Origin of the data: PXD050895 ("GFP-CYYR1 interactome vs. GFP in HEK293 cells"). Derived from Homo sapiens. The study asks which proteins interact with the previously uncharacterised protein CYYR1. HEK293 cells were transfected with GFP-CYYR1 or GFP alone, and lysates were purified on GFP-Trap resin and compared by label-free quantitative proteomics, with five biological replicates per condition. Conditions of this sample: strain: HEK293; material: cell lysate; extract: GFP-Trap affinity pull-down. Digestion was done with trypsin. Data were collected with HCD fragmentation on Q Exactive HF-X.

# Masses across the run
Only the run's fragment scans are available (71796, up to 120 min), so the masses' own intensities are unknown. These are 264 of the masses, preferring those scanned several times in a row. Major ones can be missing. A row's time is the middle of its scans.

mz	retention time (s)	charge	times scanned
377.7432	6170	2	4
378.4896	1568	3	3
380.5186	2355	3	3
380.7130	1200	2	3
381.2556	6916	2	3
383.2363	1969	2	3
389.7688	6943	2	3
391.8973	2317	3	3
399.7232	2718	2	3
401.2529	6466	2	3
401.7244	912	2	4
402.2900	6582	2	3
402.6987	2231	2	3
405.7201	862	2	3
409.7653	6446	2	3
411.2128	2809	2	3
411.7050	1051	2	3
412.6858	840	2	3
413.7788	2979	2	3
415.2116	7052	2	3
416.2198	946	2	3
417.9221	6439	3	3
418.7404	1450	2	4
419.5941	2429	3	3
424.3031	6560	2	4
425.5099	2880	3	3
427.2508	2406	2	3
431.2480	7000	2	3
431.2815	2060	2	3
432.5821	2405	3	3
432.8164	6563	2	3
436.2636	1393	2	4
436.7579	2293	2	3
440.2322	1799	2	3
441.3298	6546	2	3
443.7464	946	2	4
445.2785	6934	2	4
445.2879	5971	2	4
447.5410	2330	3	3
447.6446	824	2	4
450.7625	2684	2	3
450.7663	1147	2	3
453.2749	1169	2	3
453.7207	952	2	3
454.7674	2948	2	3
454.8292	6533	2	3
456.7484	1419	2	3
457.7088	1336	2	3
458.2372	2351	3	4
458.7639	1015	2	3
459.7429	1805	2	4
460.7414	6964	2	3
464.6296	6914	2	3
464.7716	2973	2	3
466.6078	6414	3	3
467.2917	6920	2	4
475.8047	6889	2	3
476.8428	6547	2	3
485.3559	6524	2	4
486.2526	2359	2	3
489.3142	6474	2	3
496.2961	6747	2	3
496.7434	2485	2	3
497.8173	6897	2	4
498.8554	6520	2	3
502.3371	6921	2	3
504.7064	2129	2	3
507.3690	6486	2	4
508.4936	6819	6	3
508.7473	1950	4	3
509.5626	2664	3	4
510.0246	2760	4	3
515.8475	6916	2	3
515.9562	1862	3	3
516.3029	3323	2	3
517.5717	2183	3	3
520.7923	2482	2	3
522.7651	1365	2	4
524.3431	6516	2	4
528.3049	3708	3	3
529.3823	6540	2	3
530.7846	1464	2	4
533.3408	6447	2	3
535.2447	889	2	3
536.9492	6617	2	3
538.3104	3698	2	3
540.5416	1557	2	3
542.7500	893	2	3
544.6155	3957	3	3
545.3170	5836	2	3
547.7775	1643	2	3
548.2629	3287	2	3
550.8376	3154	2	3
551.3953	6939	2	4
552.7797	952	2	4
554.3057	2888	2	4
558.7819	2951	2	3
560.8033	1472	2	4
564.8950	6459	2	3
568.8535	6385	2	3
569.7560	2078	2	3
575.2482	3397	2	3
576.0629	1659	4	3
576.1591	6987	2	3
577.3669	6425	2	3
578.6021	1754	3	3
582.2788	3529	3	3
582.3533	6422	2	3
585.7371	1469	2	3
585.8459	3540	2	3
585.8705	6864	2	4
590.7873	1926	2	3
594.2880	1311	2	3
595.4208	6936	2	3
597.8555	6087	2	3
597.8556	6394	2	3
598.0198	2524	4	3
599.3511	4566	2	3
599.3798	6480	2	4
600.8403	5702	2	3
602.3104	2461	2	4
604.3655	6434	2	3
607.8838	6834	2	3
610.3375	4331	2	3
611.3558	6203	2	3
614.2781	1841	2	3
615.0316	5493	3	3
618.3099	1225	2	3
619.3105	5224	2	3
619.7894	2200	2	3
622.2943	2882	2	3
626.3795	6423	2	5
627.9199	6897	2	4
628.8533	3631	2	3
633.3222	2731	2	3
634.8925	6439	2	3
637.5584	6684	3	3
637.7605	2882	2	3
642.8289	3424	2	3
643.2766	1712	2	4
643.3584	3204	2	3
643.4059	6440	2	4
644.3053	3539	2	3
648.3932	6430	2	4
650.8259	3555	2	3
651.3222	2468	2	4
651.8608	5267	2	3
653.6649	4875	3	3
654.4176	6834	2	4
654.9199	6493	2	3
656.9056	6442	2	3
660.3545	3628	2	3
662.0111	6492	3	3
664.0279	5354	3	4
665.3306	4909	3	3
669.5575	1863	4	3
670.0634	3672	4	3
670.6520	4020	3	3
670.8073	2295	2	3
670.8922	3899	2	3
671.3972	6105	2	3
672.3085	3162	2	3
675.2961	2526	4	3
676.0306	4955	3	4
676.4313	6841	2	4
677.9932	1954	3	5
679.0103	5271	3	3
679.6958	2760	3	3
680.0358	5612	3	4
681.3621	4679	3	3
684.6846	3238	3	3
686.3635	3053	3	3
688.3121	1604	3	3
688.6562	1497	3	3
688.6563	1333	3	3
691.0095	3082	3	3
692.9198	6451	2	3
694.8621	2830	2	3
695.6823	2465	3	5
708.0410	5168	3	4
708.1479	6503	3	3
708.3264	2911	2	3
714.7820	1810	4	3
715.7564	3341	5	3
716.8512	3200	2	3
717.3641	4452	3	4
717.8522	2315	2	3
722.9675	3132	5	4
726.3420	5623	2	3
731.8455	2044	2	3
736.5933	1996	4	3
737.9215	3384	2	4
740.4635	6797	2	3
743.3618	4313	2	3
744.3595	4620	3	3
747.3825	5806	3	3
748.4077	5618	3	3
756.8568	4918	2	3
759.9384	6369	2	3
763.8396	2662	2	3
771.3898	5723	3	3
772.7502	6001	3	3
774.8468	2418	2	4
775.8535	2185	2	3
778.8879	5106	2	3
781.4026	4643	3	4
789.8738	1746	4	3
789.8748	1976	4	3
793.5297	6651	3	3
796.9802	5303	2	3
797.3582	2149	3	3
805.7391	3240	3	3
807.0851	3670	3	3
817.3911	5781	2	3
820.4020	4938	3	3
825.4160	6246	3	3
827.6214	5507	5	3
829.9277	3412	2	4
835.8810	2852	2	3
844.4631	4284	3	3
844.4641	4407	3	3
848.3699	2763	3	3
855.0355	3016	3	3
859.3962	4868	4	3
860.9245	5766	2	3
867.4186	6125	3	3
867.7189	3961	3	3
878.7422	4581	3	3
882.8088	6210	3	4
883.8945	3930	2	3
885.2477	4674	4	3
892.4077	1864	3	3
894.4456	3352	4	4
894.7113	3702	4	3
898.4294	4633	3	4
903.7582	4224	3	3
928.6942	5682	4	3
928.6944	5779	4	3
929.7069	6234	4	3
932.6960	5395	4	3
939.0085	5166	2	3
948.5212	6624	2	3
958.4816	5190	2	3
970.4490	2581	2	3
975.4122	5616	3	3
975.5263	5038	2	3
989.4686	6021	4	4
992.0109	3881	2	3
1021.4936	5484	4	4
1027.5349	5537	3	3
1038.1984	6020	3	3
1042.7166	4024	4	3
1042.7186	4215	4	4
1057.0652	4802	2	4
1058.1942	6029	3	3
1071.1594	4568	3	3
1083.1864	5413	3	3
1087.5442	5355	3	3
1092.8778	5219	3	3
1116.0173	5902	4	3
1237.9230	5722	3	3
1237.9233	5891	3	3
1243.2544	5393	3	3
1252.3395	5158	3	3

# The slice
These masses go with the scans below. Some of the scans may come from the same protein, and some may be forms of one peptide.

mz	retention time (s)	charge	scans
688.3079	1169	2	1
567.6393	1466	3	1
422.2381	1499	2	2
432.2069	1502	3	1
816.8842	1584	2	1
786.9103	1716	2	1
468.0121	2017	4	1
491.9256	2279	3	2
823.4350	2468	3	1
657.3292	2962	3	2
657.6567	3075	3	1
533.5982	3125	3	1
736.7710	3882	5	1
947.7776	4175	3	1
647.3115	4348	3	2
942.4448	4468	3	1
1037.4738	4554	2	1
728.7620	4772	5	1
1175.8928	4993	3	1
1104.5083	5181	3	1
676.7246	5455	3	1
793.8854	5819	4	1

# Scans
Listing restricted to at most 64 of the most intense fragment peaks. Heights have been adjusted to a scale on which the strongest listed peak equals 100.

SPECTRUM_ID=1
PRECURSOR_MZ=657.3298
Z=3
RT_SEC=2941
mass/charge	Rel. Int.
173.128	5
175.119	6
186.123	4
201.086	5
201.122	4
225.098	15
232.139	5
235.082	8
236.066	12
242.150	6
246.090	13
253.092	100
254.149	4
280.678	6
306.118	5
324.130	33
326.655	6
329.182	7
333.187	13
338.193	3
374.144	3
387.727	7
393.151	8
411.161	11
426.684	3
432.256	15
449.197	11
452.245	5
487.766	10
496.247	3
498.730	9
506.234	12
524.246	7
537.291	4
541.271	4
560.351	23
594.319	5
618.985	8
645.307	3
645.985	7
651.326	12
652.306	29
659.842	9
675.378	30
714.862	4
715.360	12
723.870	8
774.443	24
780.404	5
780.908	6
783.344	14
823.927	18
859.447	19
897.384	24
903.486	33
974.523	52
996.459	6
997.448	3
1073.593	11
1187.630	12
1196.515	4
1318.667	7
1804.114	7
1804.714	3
Peptide: DHASIQMNVAEVDKVTGR
Confidence in the match: secure, 99%
Close rivals: none in contention
Assignments: int SI-CO (173.13), y1 (175.12), int AE (201.09), int SI (201.12), a2 (225.10), y2 (232.14), b2-H2O (235.08), int IQ (242.15), int MN (246.09), b2 (253.09), y5++ (280.68), b3-H2O (306.12), b3 (324.13), b6++ (326.66), int SIQ (329.18), y3 (333.19), y6++ (338.19), y7++ (387.73), b4-H2O (393.15), b4 (411.16), y4 (432.26), b8++ (449.20), y8++ (452.25), y9++ (487.77), a5 (496.25), b9++ (498.73), b5-H2O (506.23), b5 (524.25), y5 (560.35), y11++ (594.32), y17+++ (618.99), parent-H2O+++ (651.33), b6 (652.31), y12++ (659.84), y6 (675.38), y13-H2O++ (714.86), y13-NH3++ (715.36), y13++ (723.87), y7 (774.44), y14++ (780.40), y14++ isotope (780.91), b7 (783.34), y15++ (823.93), y16++ (859.45), b8 (897.38), y8 (903.49), y9 (974.52), b9 (996.46), y10 (1073.59), y11 (1187.63), y12 (1318.67)

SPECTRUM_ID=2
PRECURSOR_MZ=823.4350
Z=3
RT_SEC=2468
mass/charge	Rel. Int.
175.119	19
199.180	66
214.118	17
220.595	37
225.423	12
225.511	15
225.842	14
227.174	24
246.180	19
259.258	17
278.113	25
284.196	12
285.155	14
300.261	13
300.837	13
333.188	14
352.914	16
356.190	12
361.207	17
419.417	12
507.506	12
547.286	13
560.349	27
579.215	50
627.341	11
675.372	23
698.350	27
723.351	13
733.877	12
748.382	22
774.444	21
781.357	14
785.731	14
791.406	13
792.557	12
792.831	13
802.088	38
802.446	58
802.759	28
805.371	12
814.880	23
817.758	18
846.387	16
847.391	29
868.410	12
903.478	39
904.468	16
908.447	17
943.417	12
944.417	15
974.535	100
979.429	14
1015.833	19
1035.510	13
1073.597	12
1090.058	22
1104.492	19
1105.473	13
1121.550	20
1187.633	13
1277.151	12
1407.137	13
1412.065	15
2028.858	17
Compared with scan 1, the neutral mass is about 498.32 Da heavier. Shared peaks include scan 1's y3, y5, y6, y7, y8, y9, y10 and y11. Moved by the same mass, divided by the ion's charge: that scan's b8++ to 698.35 (b13++ here).
Peptide: IIGAKDHASIQM(ox)NVAEVDKVTGR
Confidence in the match: secure, 99%
Close rivals: none in contention
Assignments: y1 (175.12), a2 (199.18), b2 (227.17), b3 (284.20), int NVA (285.16), y3 (333.19), y5 (560.35), y6 (675.37), b13++ (698.35), y13-NH3++ (723.35), y7 (774.44), parent-NH3+++ (817.76), y8 (903.48), y9 (974.54), y10 (1073.60), y21++ (1121.55), y11 (1187.63)

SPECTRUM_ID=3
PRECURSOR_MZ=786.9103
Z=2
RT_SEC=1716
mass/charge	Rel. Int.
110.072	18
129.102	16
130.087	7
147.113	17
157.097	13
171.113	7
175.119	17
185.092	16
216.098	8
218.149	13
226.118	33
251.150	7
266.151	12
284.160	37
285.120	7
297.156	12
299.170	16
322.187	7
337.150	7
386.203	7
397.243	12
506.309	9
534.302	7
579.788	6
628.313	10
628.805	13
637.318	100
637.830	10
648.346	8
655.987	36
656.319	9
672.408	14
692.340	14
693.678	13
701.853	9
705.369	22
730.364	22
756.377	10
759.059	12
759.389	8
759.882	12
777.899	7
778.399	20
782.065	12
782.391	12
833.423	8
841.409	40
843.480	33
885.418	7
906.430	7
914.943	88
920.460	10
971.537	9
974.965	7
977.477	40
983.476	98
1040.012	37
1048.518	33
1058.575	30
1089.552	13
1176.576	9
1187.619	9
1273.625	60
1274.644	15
Peptide: LGQSESQGPPRAFAK
Confidence in the match: secure, 99%
Close rivals: none in contention
Assignments: y1-H2O (129.10), y1-NH3 (130.09), y1 (147.11), b2 (171.11), y2 (218.15), b3 (299.17), b4 (386.20), y12++ (637.83), y13++ (701.85), y14++ (730.36), parent-H2O++ (777.90), parent-NH3++ (778.40), y8 (843.48), y9 (971.54), y10 (1058.58), y11 (1187.62), y12 (1274.64)

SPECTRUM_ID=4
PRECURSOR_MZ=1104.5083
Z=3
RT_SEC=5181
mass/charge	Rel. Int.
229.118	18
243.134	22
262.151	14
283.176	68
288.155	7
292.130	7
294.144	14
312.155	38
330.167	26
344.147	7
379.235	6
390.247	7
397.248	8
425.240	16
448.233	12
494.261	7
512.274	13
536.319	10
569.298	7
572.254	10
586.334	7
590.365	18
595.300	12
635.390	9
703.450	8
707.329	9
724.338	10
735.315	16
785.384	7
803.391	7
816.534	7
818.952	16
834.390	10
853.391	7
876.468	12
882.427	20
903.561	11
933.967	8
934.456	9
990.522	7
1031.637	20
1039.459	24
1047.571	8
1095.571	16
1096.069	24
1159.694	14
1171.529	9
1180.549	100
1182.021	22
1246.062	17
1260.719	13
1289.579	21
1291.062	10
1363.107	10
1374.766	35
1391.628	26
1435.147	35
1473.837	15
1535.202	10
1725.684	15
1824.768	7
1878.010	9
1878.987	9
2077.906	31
Peptide: ELSLSGFSM(ox)PGKPGVVCVEGPQS(-h2o)ACEEFWSR
Confidence in the match: outside chance, 10%
Close rivals: ELSLSGFSM(ox)PGKPGVVCVE(-h2o)GPQSACEEFWSR - outside chance, 10%; ELSLSGFS(-h2o)M(ox)PGKPGVVCVEGPQSACEEFWSR - outside chance, 10%
Assignments (top candidate): b2 (243.13), y2 (262.15), int PGK (283.18), int SLS (288.16), int SGF (292.13), b3-H2O (312.16), b3 (330.17), b4-H2O (425.24), y3 (448.23), b5-H2O (512.27), int PGKPGV (536.32), b6-H2O (569.30), y4 (595.30), y5 (724.34), b8-H2O (803.39), y6 (853.39), y23++ (1246.06), y24++ (1289.58), y25++ (1363.11), y26++ (1391.63), y27++ (1435.15), y29++ (1535.20)

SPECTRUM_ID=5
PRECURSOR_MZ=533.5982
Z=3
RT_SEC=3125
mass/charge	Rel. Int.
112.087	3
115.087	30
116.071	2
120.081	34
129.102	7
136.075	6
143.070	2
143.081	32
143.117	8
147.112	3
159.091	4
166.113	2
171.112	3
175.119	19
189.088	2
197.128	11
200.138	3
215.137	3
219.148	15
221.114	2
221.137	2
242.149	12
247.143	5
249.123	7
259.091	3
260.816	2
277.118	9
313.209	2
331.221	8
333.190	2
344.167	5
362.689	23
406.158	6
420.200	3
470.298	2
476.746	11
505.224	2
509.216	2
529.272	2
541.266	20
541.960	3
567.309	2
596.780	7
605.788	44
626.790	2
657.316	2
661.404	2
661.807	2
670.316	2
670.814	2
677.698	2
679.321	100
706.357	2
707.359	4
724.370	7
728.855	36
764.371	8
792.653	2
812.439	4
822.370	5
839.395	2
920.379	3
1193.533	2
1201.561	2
Peptide: AAVFEEIDTYERR
Confidence in the match: secure, 99%
Close rivals: none in contention
Assignments: immonium R-NH3 (112.09), a2 (115.09), immonium F (120.08), immonium Y (136.08), b2 (143.08), int AV-CO (143.12), y2++ (166.11), int AV (171.11), y1 (175.12), int VF-CO (219.15), b3 (242.15), int VF (247.14), int FE-CO (249.12), int EE (259.09), int FE (277.12), y2-H2O (313.21), y2 (331.22), y5++ (362.69), int FEE (406.16), y6++ (420.20), y7++ (476.75), int VFEE (505.22), y8++ (541.27), y9-H2O++ (596.78), y9++ (605.79), y10-H2O++ (670.32), y10-NH3++ (670.81), y10++ (679.32), y5-H2O (706.36), y5 (724.37), y11++ (728.86), y12++ (764.37), y6-NH3 (822.37), y6 (839.40), y9-NH3 (1193.53)

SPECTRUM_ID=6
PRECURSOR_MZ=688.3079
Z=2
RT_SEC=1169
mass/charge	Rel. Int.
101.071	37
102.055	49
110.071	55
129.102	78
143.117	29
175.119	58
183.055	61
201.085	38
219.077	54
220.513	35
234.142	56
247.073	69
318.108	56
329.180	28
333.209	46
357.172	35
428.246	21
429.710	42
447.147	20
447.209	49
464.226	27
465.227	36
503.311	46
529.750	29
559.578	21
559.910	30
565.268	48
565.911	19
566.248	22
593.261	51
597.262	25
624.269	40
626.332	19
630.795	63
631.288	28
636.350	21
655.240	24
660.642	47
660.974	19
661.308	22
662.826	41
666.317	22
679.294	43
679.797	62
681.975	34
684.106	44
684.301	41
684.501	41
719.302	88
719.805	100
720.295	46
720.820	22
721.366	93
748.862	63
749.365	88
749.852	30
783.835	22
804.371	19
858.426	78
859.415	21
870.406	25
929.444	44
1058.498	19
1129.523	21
Peptide: DMAEAHKEAMSR
Confidence in the match: secure, 99%
Close rivals: none in contention
Assignments: immonium E (102.06), immonium H (110.07), y1 (175.12), a2 (219.08), b2 (247.07), b3 (318.11), int KEA (329.18), y7++ (429.71), b4 (447.15), y4-NH3 (447.21), y4 (464.23), y8++ (465.23), y9++ (529.75), y10++ (565.27), y5 (593.26), y11++ (630.80), b6 (655.24), parent-H2O++ (679.29), parent-NH3++ (679.80), y6 (721.37), y7 (858.43), y8 (929.44), y9 (1058.50), y10 (1129.52)

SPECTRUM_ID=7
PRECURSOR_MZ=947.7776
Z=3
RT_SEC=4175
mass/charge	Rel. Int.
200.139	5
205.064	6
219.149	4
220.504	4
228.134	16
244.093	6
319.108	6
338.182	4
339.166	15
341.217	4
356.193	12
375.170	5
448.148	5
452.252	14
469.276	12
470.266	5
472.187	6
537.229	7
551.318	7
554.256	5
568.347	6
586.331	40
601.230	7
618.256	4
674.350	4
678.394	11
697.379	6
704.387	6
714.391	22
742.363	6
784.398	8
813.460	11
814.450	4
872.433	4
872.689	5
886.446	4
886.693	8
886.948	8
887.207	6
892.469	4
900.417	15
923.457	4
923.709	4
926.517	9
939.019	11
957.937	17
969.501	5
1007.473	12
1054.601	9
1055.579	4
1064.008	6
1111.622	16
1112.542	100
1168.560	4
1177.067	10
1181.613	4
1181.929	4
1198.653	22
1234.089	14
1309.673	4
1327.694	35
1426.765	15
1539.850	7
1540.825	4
Peptide: GIGM(ox)NEPLVDCEGYPRSDVDLYQVR
Confidence in the match: probable, 90%
Close rivals: none in contention
Assignments: a3 (200.14), b3 (228.13), int GM(ox)N (319.11), b4 (375.17), int GM(ox)NE (448.15), b5-NH3 (472.19), b6-CH4SO (554.26), b6-NH3 (601.23), b6 (618.26), y11++ (674.35), y5 (678.39), y13++ (784.40), y15++ (900.42), y16++ (957.94), y17++ (1007.47), y18++ (1064.01), y19++ (1112.54), y20-NH3++ (1168.56), y20++ (1177.07), y21++ (1234.09)

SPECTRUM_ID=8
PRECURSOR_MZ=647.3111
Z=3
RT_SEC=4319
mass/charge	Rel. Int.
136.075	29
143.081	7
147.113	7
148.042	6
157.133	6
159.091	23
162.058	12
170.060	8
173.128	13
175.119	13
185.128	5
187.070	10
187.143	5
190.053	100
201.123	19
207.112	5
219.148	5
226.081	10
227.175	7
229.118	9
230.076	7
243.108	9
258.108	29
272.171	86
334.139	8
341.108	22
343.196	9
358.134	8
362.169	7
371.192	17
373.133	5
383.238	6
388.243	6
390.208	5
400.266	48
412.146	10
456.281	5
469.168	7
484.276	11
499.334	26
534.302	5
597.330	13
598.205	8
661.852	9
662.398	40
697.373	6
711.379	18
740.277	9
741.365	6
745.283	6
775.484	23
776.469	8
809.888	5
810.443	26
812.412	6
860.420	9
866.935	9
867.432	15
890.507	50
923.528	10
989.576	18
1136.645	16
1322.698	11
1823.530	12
Peptide: (ac)-M(ox)QNDAGEFVDLYVPRK
Confidence in the match: secure, 99%
Close rivals: none in contention
Assignments: immonium Y (136.08), y1 (147.11), a1 (162.06), int DA (187.07), b1 (190.05), int DL-CO (201.12), int DL (229.12), int ND (230.08), int QN (243.11), int AGE (258.11), int GEF (334.14), int QND (358.13), int FVD (362.17), int DAGE (373.13), y3-NH3 (383.24), y6++ (388.24), y3 (400.27), y4 (499.33), y11++ (661.85), y5 (662.40), y12++ (697.37), y6 (775.48), y15-H2O++ (866.94), y15-NH3++ (867.43), y7 (890.51), y8 (989.58), y9 (1136.65), y11 (1322.70)

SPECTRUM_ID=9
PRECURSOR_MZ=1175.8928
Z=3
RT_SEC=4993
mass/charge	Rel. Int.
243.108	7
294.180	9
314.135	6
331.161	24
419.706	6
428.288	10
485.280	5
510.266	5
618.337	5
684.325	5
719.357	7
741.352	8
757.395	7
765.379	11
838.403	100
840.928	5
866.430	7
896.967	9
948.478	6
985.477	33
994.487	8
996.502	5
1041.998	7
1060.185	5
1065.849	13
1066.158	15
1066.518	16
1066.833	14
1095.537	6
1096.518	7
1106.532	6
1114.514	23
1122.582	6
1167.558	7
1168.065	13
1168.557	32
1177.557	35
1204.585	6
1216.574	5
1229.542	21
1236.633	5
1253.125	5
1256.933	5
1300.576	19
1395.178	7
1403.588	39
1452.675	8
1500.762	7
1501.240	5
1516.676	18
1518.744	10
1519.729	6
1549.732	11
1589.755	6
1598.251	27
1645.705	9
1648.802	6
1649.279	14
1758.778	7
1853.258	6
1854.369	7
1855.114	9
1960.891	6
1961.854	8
Peptide: TQTPPVEENVTQKISDLEICADEFPGSSATYR
Confidence in the match: secure, 99%
Close rivals: none in contention
Assignments: int PPV (294.18), b3-NH3 (314.14), b3 (331.16), y8++ (419.71), y4 (510.27), y6 (684.33), y7 (741.35), y8 (838.40), y9 (985.48), b18-H2O++ (996.50), b10 (1095.54), y10-H2O (1096.52), y10 (1114.51), y11 (1229.54), y12 (1300.58), y13 (1403.59), y14 (1516.68), y28++ (1549.73), y29-NH3++ (1589.76), y29++ (1598.25), y15 (1645.71), y30++ (1648.80), y16 (1758.78)

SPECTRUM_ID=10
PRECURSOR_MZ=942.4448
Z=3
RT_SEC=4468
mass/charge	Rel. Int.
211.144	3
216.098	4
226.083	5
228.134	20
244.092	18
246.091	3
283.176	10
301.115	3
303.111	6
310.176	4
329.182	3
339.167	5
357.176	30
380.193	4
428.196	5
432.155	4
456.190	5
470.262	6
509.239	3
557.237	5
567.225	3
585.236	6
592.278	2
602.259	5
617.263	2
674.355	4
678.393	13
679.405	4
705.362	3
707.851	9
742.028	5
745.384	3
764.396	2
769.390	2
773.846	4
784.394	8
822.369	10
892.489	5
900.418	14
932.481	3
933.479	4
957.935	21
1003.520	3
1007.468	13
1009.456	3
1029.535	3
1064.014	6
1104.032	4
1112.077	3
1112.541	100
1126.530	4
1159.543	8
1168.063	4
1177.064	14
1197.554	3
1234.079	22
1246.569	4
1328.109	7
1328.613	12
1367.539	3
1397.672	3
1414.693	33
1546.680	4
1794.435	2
Relative to scan 7, the neutral mass is about 16.00 Da lighter. The peaks in common include scan 7's y13++, y15++, y16++, y17++, y18++, y19++, y20++ and y21++. Moved by the same mass: that scan's b6 to 602.26.
Peptide: GIGMNEPLVDCEGYPRSDVDLYQVR
Confidence in the match: secure, 99%
Close rivals: none in contention
Assignments: int PL (211.14), b3 (228.13), int MN (246.09), int GMN (303.11), int GMNE (432.16), b5-NH3 (456.19), b6-NH3 (585.24), b6 (602.26), y11++ (674.36), y5 (678.39), y13++ (784.39), y7 (892.49), y15++ (900.42), y16++ (957.94), y17++ (1007.47), b10-NH3 (1009.46), y18++ (1064.01), y19-NH3++ (1104.03), y19++ (1112.54), y20-H2O++ (1168.06), y20++ (1177.06), y21++ (1234.08), y23++ (1328.11), y23++ isotope (1328.61)
Probably mixed in: QDLLPADQAQVLNEMAK [z=2] - b2 (244.09), b3 (357.18), b4 (470.26), y5 (592.28), y6 (705.36), y8 (932.48), y9 (1003.52), y13 (1414.69)

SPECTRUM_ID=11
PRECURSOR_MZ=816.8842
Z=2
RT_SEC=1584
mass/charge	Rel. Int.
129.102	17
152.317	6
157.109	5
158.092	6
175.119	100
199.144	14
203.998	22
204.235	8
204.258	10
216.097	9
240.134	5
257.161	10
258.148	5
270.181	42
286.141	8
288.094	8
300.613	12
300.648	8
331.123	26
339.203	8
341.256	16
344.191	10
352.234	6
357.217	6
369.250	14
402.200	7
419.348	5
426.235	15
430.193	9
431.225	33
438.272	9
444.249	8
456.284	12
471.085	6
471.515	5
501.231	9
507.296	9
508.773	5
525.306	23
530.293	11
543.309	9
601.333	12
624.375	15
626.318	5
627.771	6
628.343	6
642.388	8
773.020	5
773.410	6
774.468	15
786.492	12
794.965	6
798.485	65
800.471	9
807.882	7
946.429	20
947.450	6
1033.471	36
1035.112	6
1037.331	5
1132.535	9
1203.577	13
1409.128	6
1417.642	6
Peptide: SQDVAVSPQQQQCSK
Confidence in the match: probable, 90%
Close rivals: none in contention
Assignments: y1-H2O (129.10), b2 (216.10), b3 (331.12), a4 (402.20), b4 (430.19), b5 (501.23), parent-H2O++ (807.88), y8 (946.43), y9 (1033.47), y10 (1132.54), y11 (1203.58)

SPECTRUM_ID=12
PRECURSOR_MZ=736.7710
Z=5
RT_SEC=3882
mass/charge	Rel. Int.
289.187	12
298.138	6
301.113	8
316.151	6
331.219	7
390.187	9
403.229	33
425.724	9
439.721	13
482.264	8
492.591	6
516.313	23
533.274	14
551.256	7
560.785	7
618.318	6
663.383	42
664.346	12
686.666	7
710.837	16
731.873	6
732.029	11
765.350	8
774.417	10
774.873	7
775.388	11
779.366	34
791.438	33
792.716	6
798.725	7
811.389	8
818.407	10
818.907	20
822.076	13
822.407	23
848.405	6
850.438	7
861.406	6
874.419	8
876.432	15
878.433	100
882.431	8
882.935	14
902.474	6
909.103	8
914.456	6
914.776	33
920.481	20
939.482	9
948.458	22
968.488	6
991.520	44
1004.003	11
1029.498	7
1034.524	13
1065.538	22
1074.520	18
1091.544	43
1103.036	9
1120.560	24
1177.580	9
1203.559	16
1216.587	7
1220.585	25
Peptide: IHENGFFKDRHWLFTEFPELAPSQNQNHLK
Confidence in the match: uncertain, 60%
Close rivals: none in contention
Assignments: y13+++ (492.59), y9++ (533.27), b5 (551.26), b16+++ (686.67), y15++ (876.43), b14++ (914.46), y8 (968.49), b16++ (1029.50), y9 (1065.54), b17++ (1103.04)
Probably mixed in: LGEHNIDVLEGNEQFINAAK [z=3] - y3 (289.19), y4 (403.23), y5 (516.31), y6 (663.38), b7 (779.37), y7 (791.44), b8 (878.43), y8 (920.48), b9 (991.52), y9 (1034.52), y10 (1091.54), b10 (1120.56), b11 (1177.58), y11 (1220.59)

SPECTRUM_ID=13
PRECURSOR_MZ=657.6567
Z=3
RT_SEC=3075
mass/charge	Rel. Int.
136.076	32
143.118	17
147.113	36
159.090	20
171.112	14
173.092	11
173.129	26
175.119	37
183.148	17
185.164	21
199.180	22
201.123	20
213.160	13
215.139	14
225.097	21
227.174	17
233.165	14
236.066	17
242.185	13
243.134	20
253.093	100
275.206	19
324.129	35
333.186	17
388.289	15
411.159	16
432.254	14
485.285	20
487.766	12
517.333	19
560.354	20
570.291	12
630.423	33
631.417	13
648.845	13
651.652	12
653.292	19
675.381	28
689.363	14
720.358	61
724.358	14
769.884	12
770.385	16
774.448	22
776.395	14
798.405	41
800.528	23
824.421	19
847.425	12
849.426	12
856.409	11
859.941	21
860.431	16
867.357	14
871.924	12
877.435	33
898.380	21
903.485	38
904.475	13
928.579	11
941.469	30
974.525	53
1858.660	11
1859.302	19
Compared with scan 1, this peptide measures about 0.98 Da heavier. Recurring here: scan 1's y3, y4, y5, y6, y7, y8, y9 and y9++. Shifted by that mass, divided by the ion's charge: that scan's b6 to 653.29, b8 to 898.38, y13++ to 724.36, y15++ to 824.42, y16++ to 859.94.
Peptide: DHASIQ(deam)MNVAEVDKVTGR
Confidence in the match: probable, 95%
Close rivals: DHASIQMN(deam)VAEVDKVTGR - outside chance, 5%
Assignments (top candidate): y1 (175.12), a2 (225.10), b2 (253.09), b3 (324.13), y3 (333.19), b4 (411.16), y4 (432.25), y9++ (487.77), y5 (560.35), parent-H2O+++ (651.65), b6 (653.29), y6 (675.38), y13++ (724.36), y7 (774.45), y15++ (824.42), y16++ (859.94), b8 (898.38), y8 (903.49), y9 (974.53)

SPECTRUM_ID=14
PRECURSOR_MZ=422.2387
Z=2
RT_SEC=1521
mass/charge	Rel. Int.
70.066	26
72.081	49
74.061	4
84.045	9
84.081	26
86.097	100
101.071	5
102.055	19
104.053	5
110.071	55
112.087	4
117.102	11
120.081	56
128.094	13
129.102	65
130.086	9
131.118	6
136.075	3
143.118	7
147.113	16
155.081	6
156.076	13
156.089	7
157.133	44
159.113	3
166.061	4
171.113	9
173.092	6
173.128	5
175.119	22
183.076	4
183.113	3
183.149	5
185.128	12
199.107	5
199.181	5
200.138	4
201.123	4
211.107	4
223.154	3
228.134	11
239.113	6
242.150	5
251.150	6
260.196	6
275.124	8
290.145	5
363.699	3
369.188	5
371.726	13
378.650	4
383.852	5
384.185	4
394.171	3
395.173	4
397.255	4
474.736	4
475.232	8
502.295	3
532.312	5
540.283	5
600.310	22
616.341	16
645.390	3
Peptide: VQNLVDR
Confidence in the match: probable, 95%
Close rivals: none in contention
Assignments: immonium V (72.08), immonium Q-NH3 (84.05), immonium L/I (86.10), immonium Q (101.07), immonium R-NH3 (112.09), y1 (175.12), a2 (200.14), b2-NH3 (211.11), b2 (228.13), y2 (290.15), y6-H2O++ (363.70), y4 (502.30), y5 (616.34)

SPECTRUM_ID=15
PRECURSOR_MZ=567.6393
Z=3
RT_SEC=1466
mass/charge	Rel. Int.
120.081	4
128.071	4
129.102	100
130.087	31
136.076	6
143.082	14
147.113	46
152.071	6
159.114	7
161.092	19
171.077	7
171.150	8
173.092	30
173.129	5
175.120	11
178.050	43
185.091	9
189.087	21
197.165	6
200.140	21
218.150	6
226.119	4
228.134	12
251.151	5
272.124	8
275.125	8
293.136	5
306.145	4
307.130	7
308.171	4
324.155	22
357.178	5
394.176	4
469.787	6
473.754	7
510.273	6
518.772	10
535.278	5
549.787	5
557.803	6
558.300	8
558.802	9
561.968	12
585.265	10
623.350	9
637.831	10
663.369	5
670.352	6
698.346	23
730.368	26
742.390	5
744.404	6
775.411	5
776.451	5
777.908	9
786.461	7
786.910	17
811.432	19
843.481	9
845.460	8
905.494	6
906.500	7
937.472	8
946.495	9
Compared with scan 3, the neutral mass is about 128.09 Da heavier. The peaks in common include that scan's y1, y2, y8 and y12++.
Peptide: KLGQSESQGPPRAFAK
Confidence in the match: probable, 90%
Close rivals: none in contention
Assignments: immonium F (120.08), y1-H2O (129.10), y1-NH3 (130.09), y1 (147.11), y2-H2O (200.14), y2 (218.15), b7-NH3++ (357.18), parent-NH3+++ (561.97), y12++ (637.83), b7 (730.37), b14++ (742.39), b15++ (777.91), y7 (786.46), y15++ (786.91), y8 (843.48)

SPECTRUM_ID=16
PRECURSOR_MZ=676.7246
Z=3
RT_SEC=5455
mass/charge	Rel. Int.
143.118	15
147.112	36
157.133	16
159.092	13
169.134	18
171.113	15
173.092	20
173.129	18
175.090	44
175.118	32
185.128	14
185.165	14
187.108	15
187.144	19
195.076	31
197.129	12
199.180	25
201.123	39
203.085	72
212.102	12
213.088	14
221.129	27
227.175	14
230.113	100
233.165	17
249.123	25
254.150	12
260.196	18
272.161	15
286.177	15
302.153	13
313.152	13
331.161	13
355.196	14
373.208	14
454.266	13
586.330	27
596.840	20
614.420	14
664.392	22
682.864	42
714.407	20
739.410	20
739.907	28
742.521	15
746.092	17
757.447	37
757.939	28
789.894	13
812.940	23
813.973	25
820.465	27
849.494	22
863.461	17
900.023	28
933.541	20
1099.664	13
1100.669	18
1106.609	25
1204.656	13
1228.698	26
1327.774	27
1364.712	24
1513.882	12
Peptide: TQTAISVVEEDLKLLQLK
Confidence in the match: secure, 99%
Close rivals: none in contention
Assignments: y1 (147.11), b2-H2O (212.10), b2-NH3 (213.09), b2 (230.11), int AIS-H2O (254.15), y2 (260.20), int AIS (272.16), int TAI (286.18), b3-H2O (313.15), b3 (331.16), int TAIS (373.21), y5 (614.42), y11++ (664.39), y6 (742.52), y13++ (757.45), y14++ (813.97), y15++ (849.49), y16++ (900.02), y9 (1099.66), y10 (1228.70), y11 (1327.77), y13 (1513.88)

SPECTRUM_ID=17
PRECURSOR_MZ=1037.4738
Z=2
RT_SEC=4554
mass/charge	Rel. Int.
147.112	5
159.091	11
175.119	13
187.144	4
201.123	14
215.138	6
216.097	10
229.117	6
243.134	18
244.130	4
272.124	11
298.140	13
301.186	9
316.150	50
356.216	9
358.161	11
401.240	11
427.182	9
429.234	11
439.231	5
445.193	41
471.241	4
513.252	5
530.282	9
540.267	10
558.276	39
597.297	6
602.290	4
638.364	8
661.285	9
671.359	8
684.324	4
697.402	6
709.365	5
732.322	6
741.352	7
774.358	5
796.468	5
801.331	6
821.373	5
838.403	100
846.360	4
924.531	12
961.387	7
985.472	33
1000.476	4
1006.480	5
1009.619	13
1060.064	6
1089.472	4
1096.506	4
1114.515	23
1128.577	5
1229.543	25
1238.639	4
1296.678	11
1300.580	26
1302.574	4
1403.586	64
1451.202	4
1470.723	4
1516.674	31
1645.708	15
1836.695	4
Against scan 9, the neutral mass is about 1451.72 Da lighter. Shared peaks include that scan's y8, y9, y10, y11, y12, y13, y14 and y15.
Peptide: ISDLEICADEFPGSSATYR
Confidence in the match: secure, 99%
Close rivals: none in contention
Assignments: y1 (175.12), b2 (201.12), int LE-CO (215.14), int DL (229.12), int LE (243.13), b3-H2O (298.14), b3 (316.15), int LEI (356.22), int DLE (358.16), a4 (401.24), b4 (429.23), y3 (439.23), int SDLE (445.19), int DLEI (471.24), a5 (530.28), b5-H2O (540.27), b5 (558.28), y5 (597.30), b6 (671.36), y6 (684.32), y7 (741.35), y8-NH3 (821.37), y8 (838.40), y9 (985.47), b10 (1089.47), y10-H2O (1096.51), y10 (1114.52), y11 (1229.54), y12 (1300.58), y13 (1403.59), y14 (1516.67), y15 (1645.71)
Probably mixed in: NTNTPNNWDTAFGHPQAYQGPATGDDDDWDEDWDGPK [z=4] - y1 (147.11), b2 (216.10), y3 (301.19), y5 (602.29), y7 (846.36), y8 (961.39)

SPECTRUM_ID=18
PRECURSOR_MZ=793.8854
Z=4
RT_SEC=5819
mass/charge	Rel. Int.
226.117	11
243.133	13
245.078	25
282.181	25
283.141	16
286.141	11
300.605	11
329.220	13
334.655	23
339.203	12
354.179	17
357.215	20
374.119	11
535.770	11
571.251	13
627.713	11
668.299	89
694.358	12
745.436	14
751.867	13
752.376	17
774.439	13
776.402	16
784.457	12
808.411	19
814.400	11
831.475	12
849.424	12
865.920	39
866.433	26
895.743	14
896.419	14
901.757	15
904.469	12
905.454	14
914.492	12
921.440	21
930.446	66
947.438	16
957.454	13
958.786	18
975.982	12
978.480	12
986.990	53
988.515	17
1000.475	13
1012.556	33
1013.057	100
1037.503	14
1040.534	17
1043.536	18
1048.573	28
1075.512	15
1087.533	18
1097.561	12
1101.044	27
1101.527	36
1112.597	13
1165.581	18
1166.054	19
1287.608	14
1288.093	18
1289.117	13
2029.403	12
Peptide: LSVGLEDEEDLLEDLDQALKAAHPPSGSHS
Confidence in the match: secure, 99%
Close rivals: none in contention
Assignments: int LE (243.13), int ED (245.08), b3-H2O (282.18), a4 (329.22), y7++ (334.66), b4-H2O (339.20), b4 (357.22), int EDE (374.12), y6 (571.25), y7 (668.30), y14++ (694.36), y15++ (751.87), y16++ (808.41), y17++ (865.92), y25+++ (901.76), y18-H2O++ (921.44), y18++ (930.45), y10 (947.44), y19-NH3++ (978.48), y19++ (986.99), y20++ (1043.54), y11 (1075.51), y21++ (1101.04), y22++ (1165.58), y24++ (1287.61)

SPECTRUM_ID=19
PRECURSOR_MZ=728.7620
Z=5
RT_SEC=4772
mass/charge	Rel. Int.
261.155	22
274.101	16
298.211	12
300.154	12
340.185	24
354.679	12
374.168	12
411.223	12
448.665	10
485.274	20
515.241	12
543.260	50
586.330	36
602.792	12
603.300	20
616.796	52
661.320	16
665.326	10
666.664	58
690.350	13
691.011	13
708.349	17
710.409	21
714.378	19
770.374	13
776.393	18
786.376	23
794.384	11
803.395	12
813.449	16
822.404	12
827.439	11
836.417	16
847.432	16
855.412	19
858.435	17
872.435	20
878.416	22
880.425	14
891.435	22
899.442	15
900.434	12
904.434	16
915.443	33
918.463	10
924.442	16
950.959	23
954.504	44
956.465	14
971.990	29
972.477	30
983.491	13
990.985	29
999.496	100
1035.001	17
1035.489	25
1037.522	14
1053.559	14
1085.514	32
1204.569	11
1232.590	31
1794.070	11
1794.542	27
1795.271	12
Peptide: DRHWLFTEFPELAPSQNQNHLKDWFLENK
Confidence in the match: probable, 90%
Close rivals: none in contention
Assignments: y2 (261.16), int PEL (340.19), b5++ (354.68), int EFP (374.17), int PELA (411.22), y4-H2O (485.27), b8++ (543.26), b9++ (616.80), b10++ (665.33), y16+++ (666.66), y17+++ (690.35), b5 (708.35), b12++ (786.38), y20+++ (803.40), y6 (836.42), b6 (855.41), y15++ (950.96), b7 (956.47), y16-NH3++ (990.99), y16++ (999.50), b17++ (1035.00), b8 (1085.51), b9 (1232.59)

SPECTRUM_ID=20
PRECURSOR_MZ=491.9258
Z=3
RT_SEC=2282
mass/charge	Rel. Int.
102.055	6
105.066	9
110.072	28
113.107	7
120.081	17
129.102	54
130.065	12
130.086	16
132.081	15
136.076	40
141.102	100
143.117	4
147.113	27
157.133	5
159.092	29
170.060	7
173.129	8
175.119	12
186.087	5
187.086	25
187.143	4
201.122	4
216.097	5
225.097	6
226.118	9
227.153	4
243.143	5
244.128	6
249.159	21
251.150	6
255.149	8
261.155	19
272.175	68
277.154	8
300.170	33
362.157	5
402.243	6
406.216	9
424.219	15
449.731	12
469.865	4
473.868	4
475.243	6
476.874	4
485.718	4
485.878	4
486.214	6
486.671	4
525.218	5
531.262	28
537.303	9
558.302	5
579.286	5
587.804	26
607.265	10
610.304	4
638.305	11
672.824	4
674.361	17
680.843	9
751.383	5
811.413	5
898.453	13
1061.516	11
Peptide: LWIYSHHIYNK
Confidence in the match: secure, 99%
Close rivals: none in contention
Assignments: immonium H (110.07), y1-H2O (129.10), y1-NH3 (130.09), immonium Y (136.08), y1 (147.11), immonium W (159.09), int SH (225.10), y2-H2O (243.14), y2-NH3 (244.13), int IY-CO (249.16), int HI (251.15), y2 (261.16), a2 (272.18), int IY (277.15), b2 (300.17), int SHH (362.16), y6++ (406.22), y3 (424.22), y7++ (449.73), int SHHI (475.24), int YSHH (525.22), y8++ (531.26), y4 (537.30), b4-H2O (558.30), y9-NH3++ (579.29), y9++ (587.80), y5 (674.36), y10++ (680.84), y6 (811.41), y7 (898.45), y8 (1061.52)

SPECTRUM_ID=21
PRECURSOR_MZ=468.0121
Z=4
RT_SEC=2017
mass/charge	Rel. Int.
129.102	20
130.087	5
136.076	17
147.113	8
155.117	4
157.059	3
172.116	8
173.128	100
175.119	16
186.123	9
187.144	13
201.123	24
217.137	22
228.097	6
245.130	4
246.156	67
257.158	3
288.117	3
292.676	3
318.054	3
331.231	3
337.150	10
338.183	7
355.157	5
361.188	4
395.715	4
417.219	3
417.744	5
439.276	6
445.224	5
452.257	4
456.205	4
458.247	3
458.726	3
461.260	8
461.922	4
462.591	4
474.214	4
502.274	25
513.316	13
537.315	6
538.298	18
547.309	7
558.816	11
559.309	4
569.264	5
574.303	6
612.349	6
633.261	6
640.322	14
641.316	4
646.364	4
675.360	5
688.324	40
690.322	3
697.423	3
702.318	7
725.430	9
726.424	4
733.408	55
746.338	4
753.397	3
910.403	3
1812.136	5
Peptide: NVHQRPTVALLCGPHVK
Confidence in the match: probable, 90%
Close rivals: none in contention
Assignments: y1-H2O (129.10), y1-NH3 (130.09), y1 (147.11), a2 (186.12), b7++ (417.22), b8-NH3++ (458.25), b9++ (502.27), y5 (537.32), b10++ (558.82), y6 (640.32), y7 (753.40)
Probably mixed in: INREVLHSYLR [z=3] - y1 (175.12), y4 (538.30), b5 (612.35), y5 (675.36), b6 (725.43)

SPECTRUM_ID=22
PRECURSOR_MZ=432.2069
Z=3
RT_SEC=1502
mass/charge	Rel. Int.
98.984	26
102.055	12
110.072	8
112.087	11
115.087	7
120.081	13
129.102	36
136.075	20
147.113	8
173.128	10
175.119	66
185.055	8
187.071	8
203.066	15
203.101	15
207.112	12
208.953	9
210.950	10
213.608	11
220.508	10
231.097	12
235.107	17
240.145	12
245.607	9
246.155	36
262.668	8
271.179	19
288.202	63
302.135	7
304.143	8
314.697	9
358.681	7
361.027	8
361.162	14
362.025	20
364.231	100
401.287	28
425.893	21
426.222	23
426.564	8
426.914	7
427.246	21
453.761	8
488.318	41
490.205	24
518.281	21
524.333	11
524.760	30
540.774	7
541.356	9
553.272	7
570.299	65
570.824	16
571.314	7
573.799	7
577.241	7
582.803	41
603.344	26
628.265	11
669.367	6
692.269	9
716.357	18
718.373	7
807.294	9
Peptide: RM(ox)GESDDSILR
Confidence in the match: secure, 99%
Close rivals: none in contention
Assignments: immonium E (102.06), immonium R-NH3 (112.09), y1 (175.12), b2-CH4SO (240.15), b4++ (245.61), y2-NH3 (271.18), y2 (288.20), b2 (304.14), b3 (361.16), y3 (401.29), y4 (488.32), b4 (490.21), b5 (577.24), y5 (603.34), b6-CH4SO (628.27), b6 (692.27), y6 (718.37), b7 (807.29)

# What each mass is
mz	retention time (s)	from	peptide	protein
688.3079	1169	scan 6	DMAEAHKEAMSR	PSMD9
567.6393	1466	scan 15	KLGQSESQGPPRAFAK	PSMD9
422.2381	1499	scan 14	VQNLVDR	METTL2B (or a close relative)
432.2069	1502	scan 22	RM(ox)GESDDSILR	RPS21
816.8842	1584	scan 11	SQDVAVSPQQQQCSK	EDC3
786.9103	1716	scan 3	LGQSESQGPPRAFAK	PSMD9
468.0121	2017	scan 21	NVHQRPTVALLCGPHVK	EDC3
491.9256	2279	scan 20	LWIYSHHIYNK	RWDD2B
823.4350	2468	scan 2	IIGAKDHASIQM(ox)NVAEVDKVTGR	RPS21
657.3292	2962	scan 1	DHASIQMNVAEVDKVTGR	RPS21
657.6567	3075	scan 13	DHASIQ(deam)MNVAEVDKVTGR (site uncertain)	RPS21
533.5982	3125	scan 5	AAVFEEIDTYERR	EDC3
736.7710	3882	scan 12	IHENGFFKDRHWLFTEFPELAPSQNQNHLK (uncertain)	METTL2B (or a close relative), if the peptide is right
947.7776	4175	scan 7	GIGM(ox)NEPLVDCEGYPRSDVDLYQVR	PSMD9
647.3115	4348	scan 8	(ac)-M(ox)QNDAGEFVDLYVPRK	RPS21
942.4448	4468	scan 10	GIGMNEPLVDCEGYPRSDVDLYQVR	PSMD9
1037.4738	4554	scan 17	ISDLEICADEFPGSSATYR	METTL2B (or a close relative)
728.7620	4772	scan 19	DRHWLFTEFPELAPSQNQNHLKDWFLENK	METTL2B (or a close relative)
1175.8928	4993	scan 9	TQTPPVEENVTQKISDLEICADEFPGSSATYR	METTL2B
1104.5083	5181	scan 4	ELSLSGFSM(ox)PGKPGVVCVEGPQS(-h2o)ACEEFWSR (only a guess)	RWDD2B, if the peptide is right
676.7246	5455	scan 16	TQTAISVVEEDLKLLQLK	MIA3
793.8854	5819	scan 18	LSVGLEDEEDLLEDLDQALKAAHPPSGSHS	CTH

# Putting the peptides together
- Scans 1, 2, 8, 13 and 22: 4 peptides of Small ribosomal subunit protein eS21 (RPS21, P63220). These scans cover residues 1-16, 23-45 and 61-71 of its 83 residues.
- Scans 3, 6, 7, 10 and 15: 4 peptides of 26S proteasome non-ATPase regulatory subunit 9 (PSMD9, O00233). These scans cover residues 49-73 and 111-138 of its 223 residues.
- Scans 5, 11 and 21: 3 peptides of Enhancer of mRNA-decapping protein 3 (EDC3, Q96F86). These scans cover residues 125-139, 216-228 and 330-346 of its 508 residues.
- Scans 9, 14, 17 and 19: 4 peptides of tRNA N(3)-cytidine methyltransferase METTL2B (METTL2B, Q6P1Q9). These scans cover residues 92-120, 152-183 and 342-348 of its 378 residues. 3 of the peptides could also come from a close relative. Scan 12 may belong here too.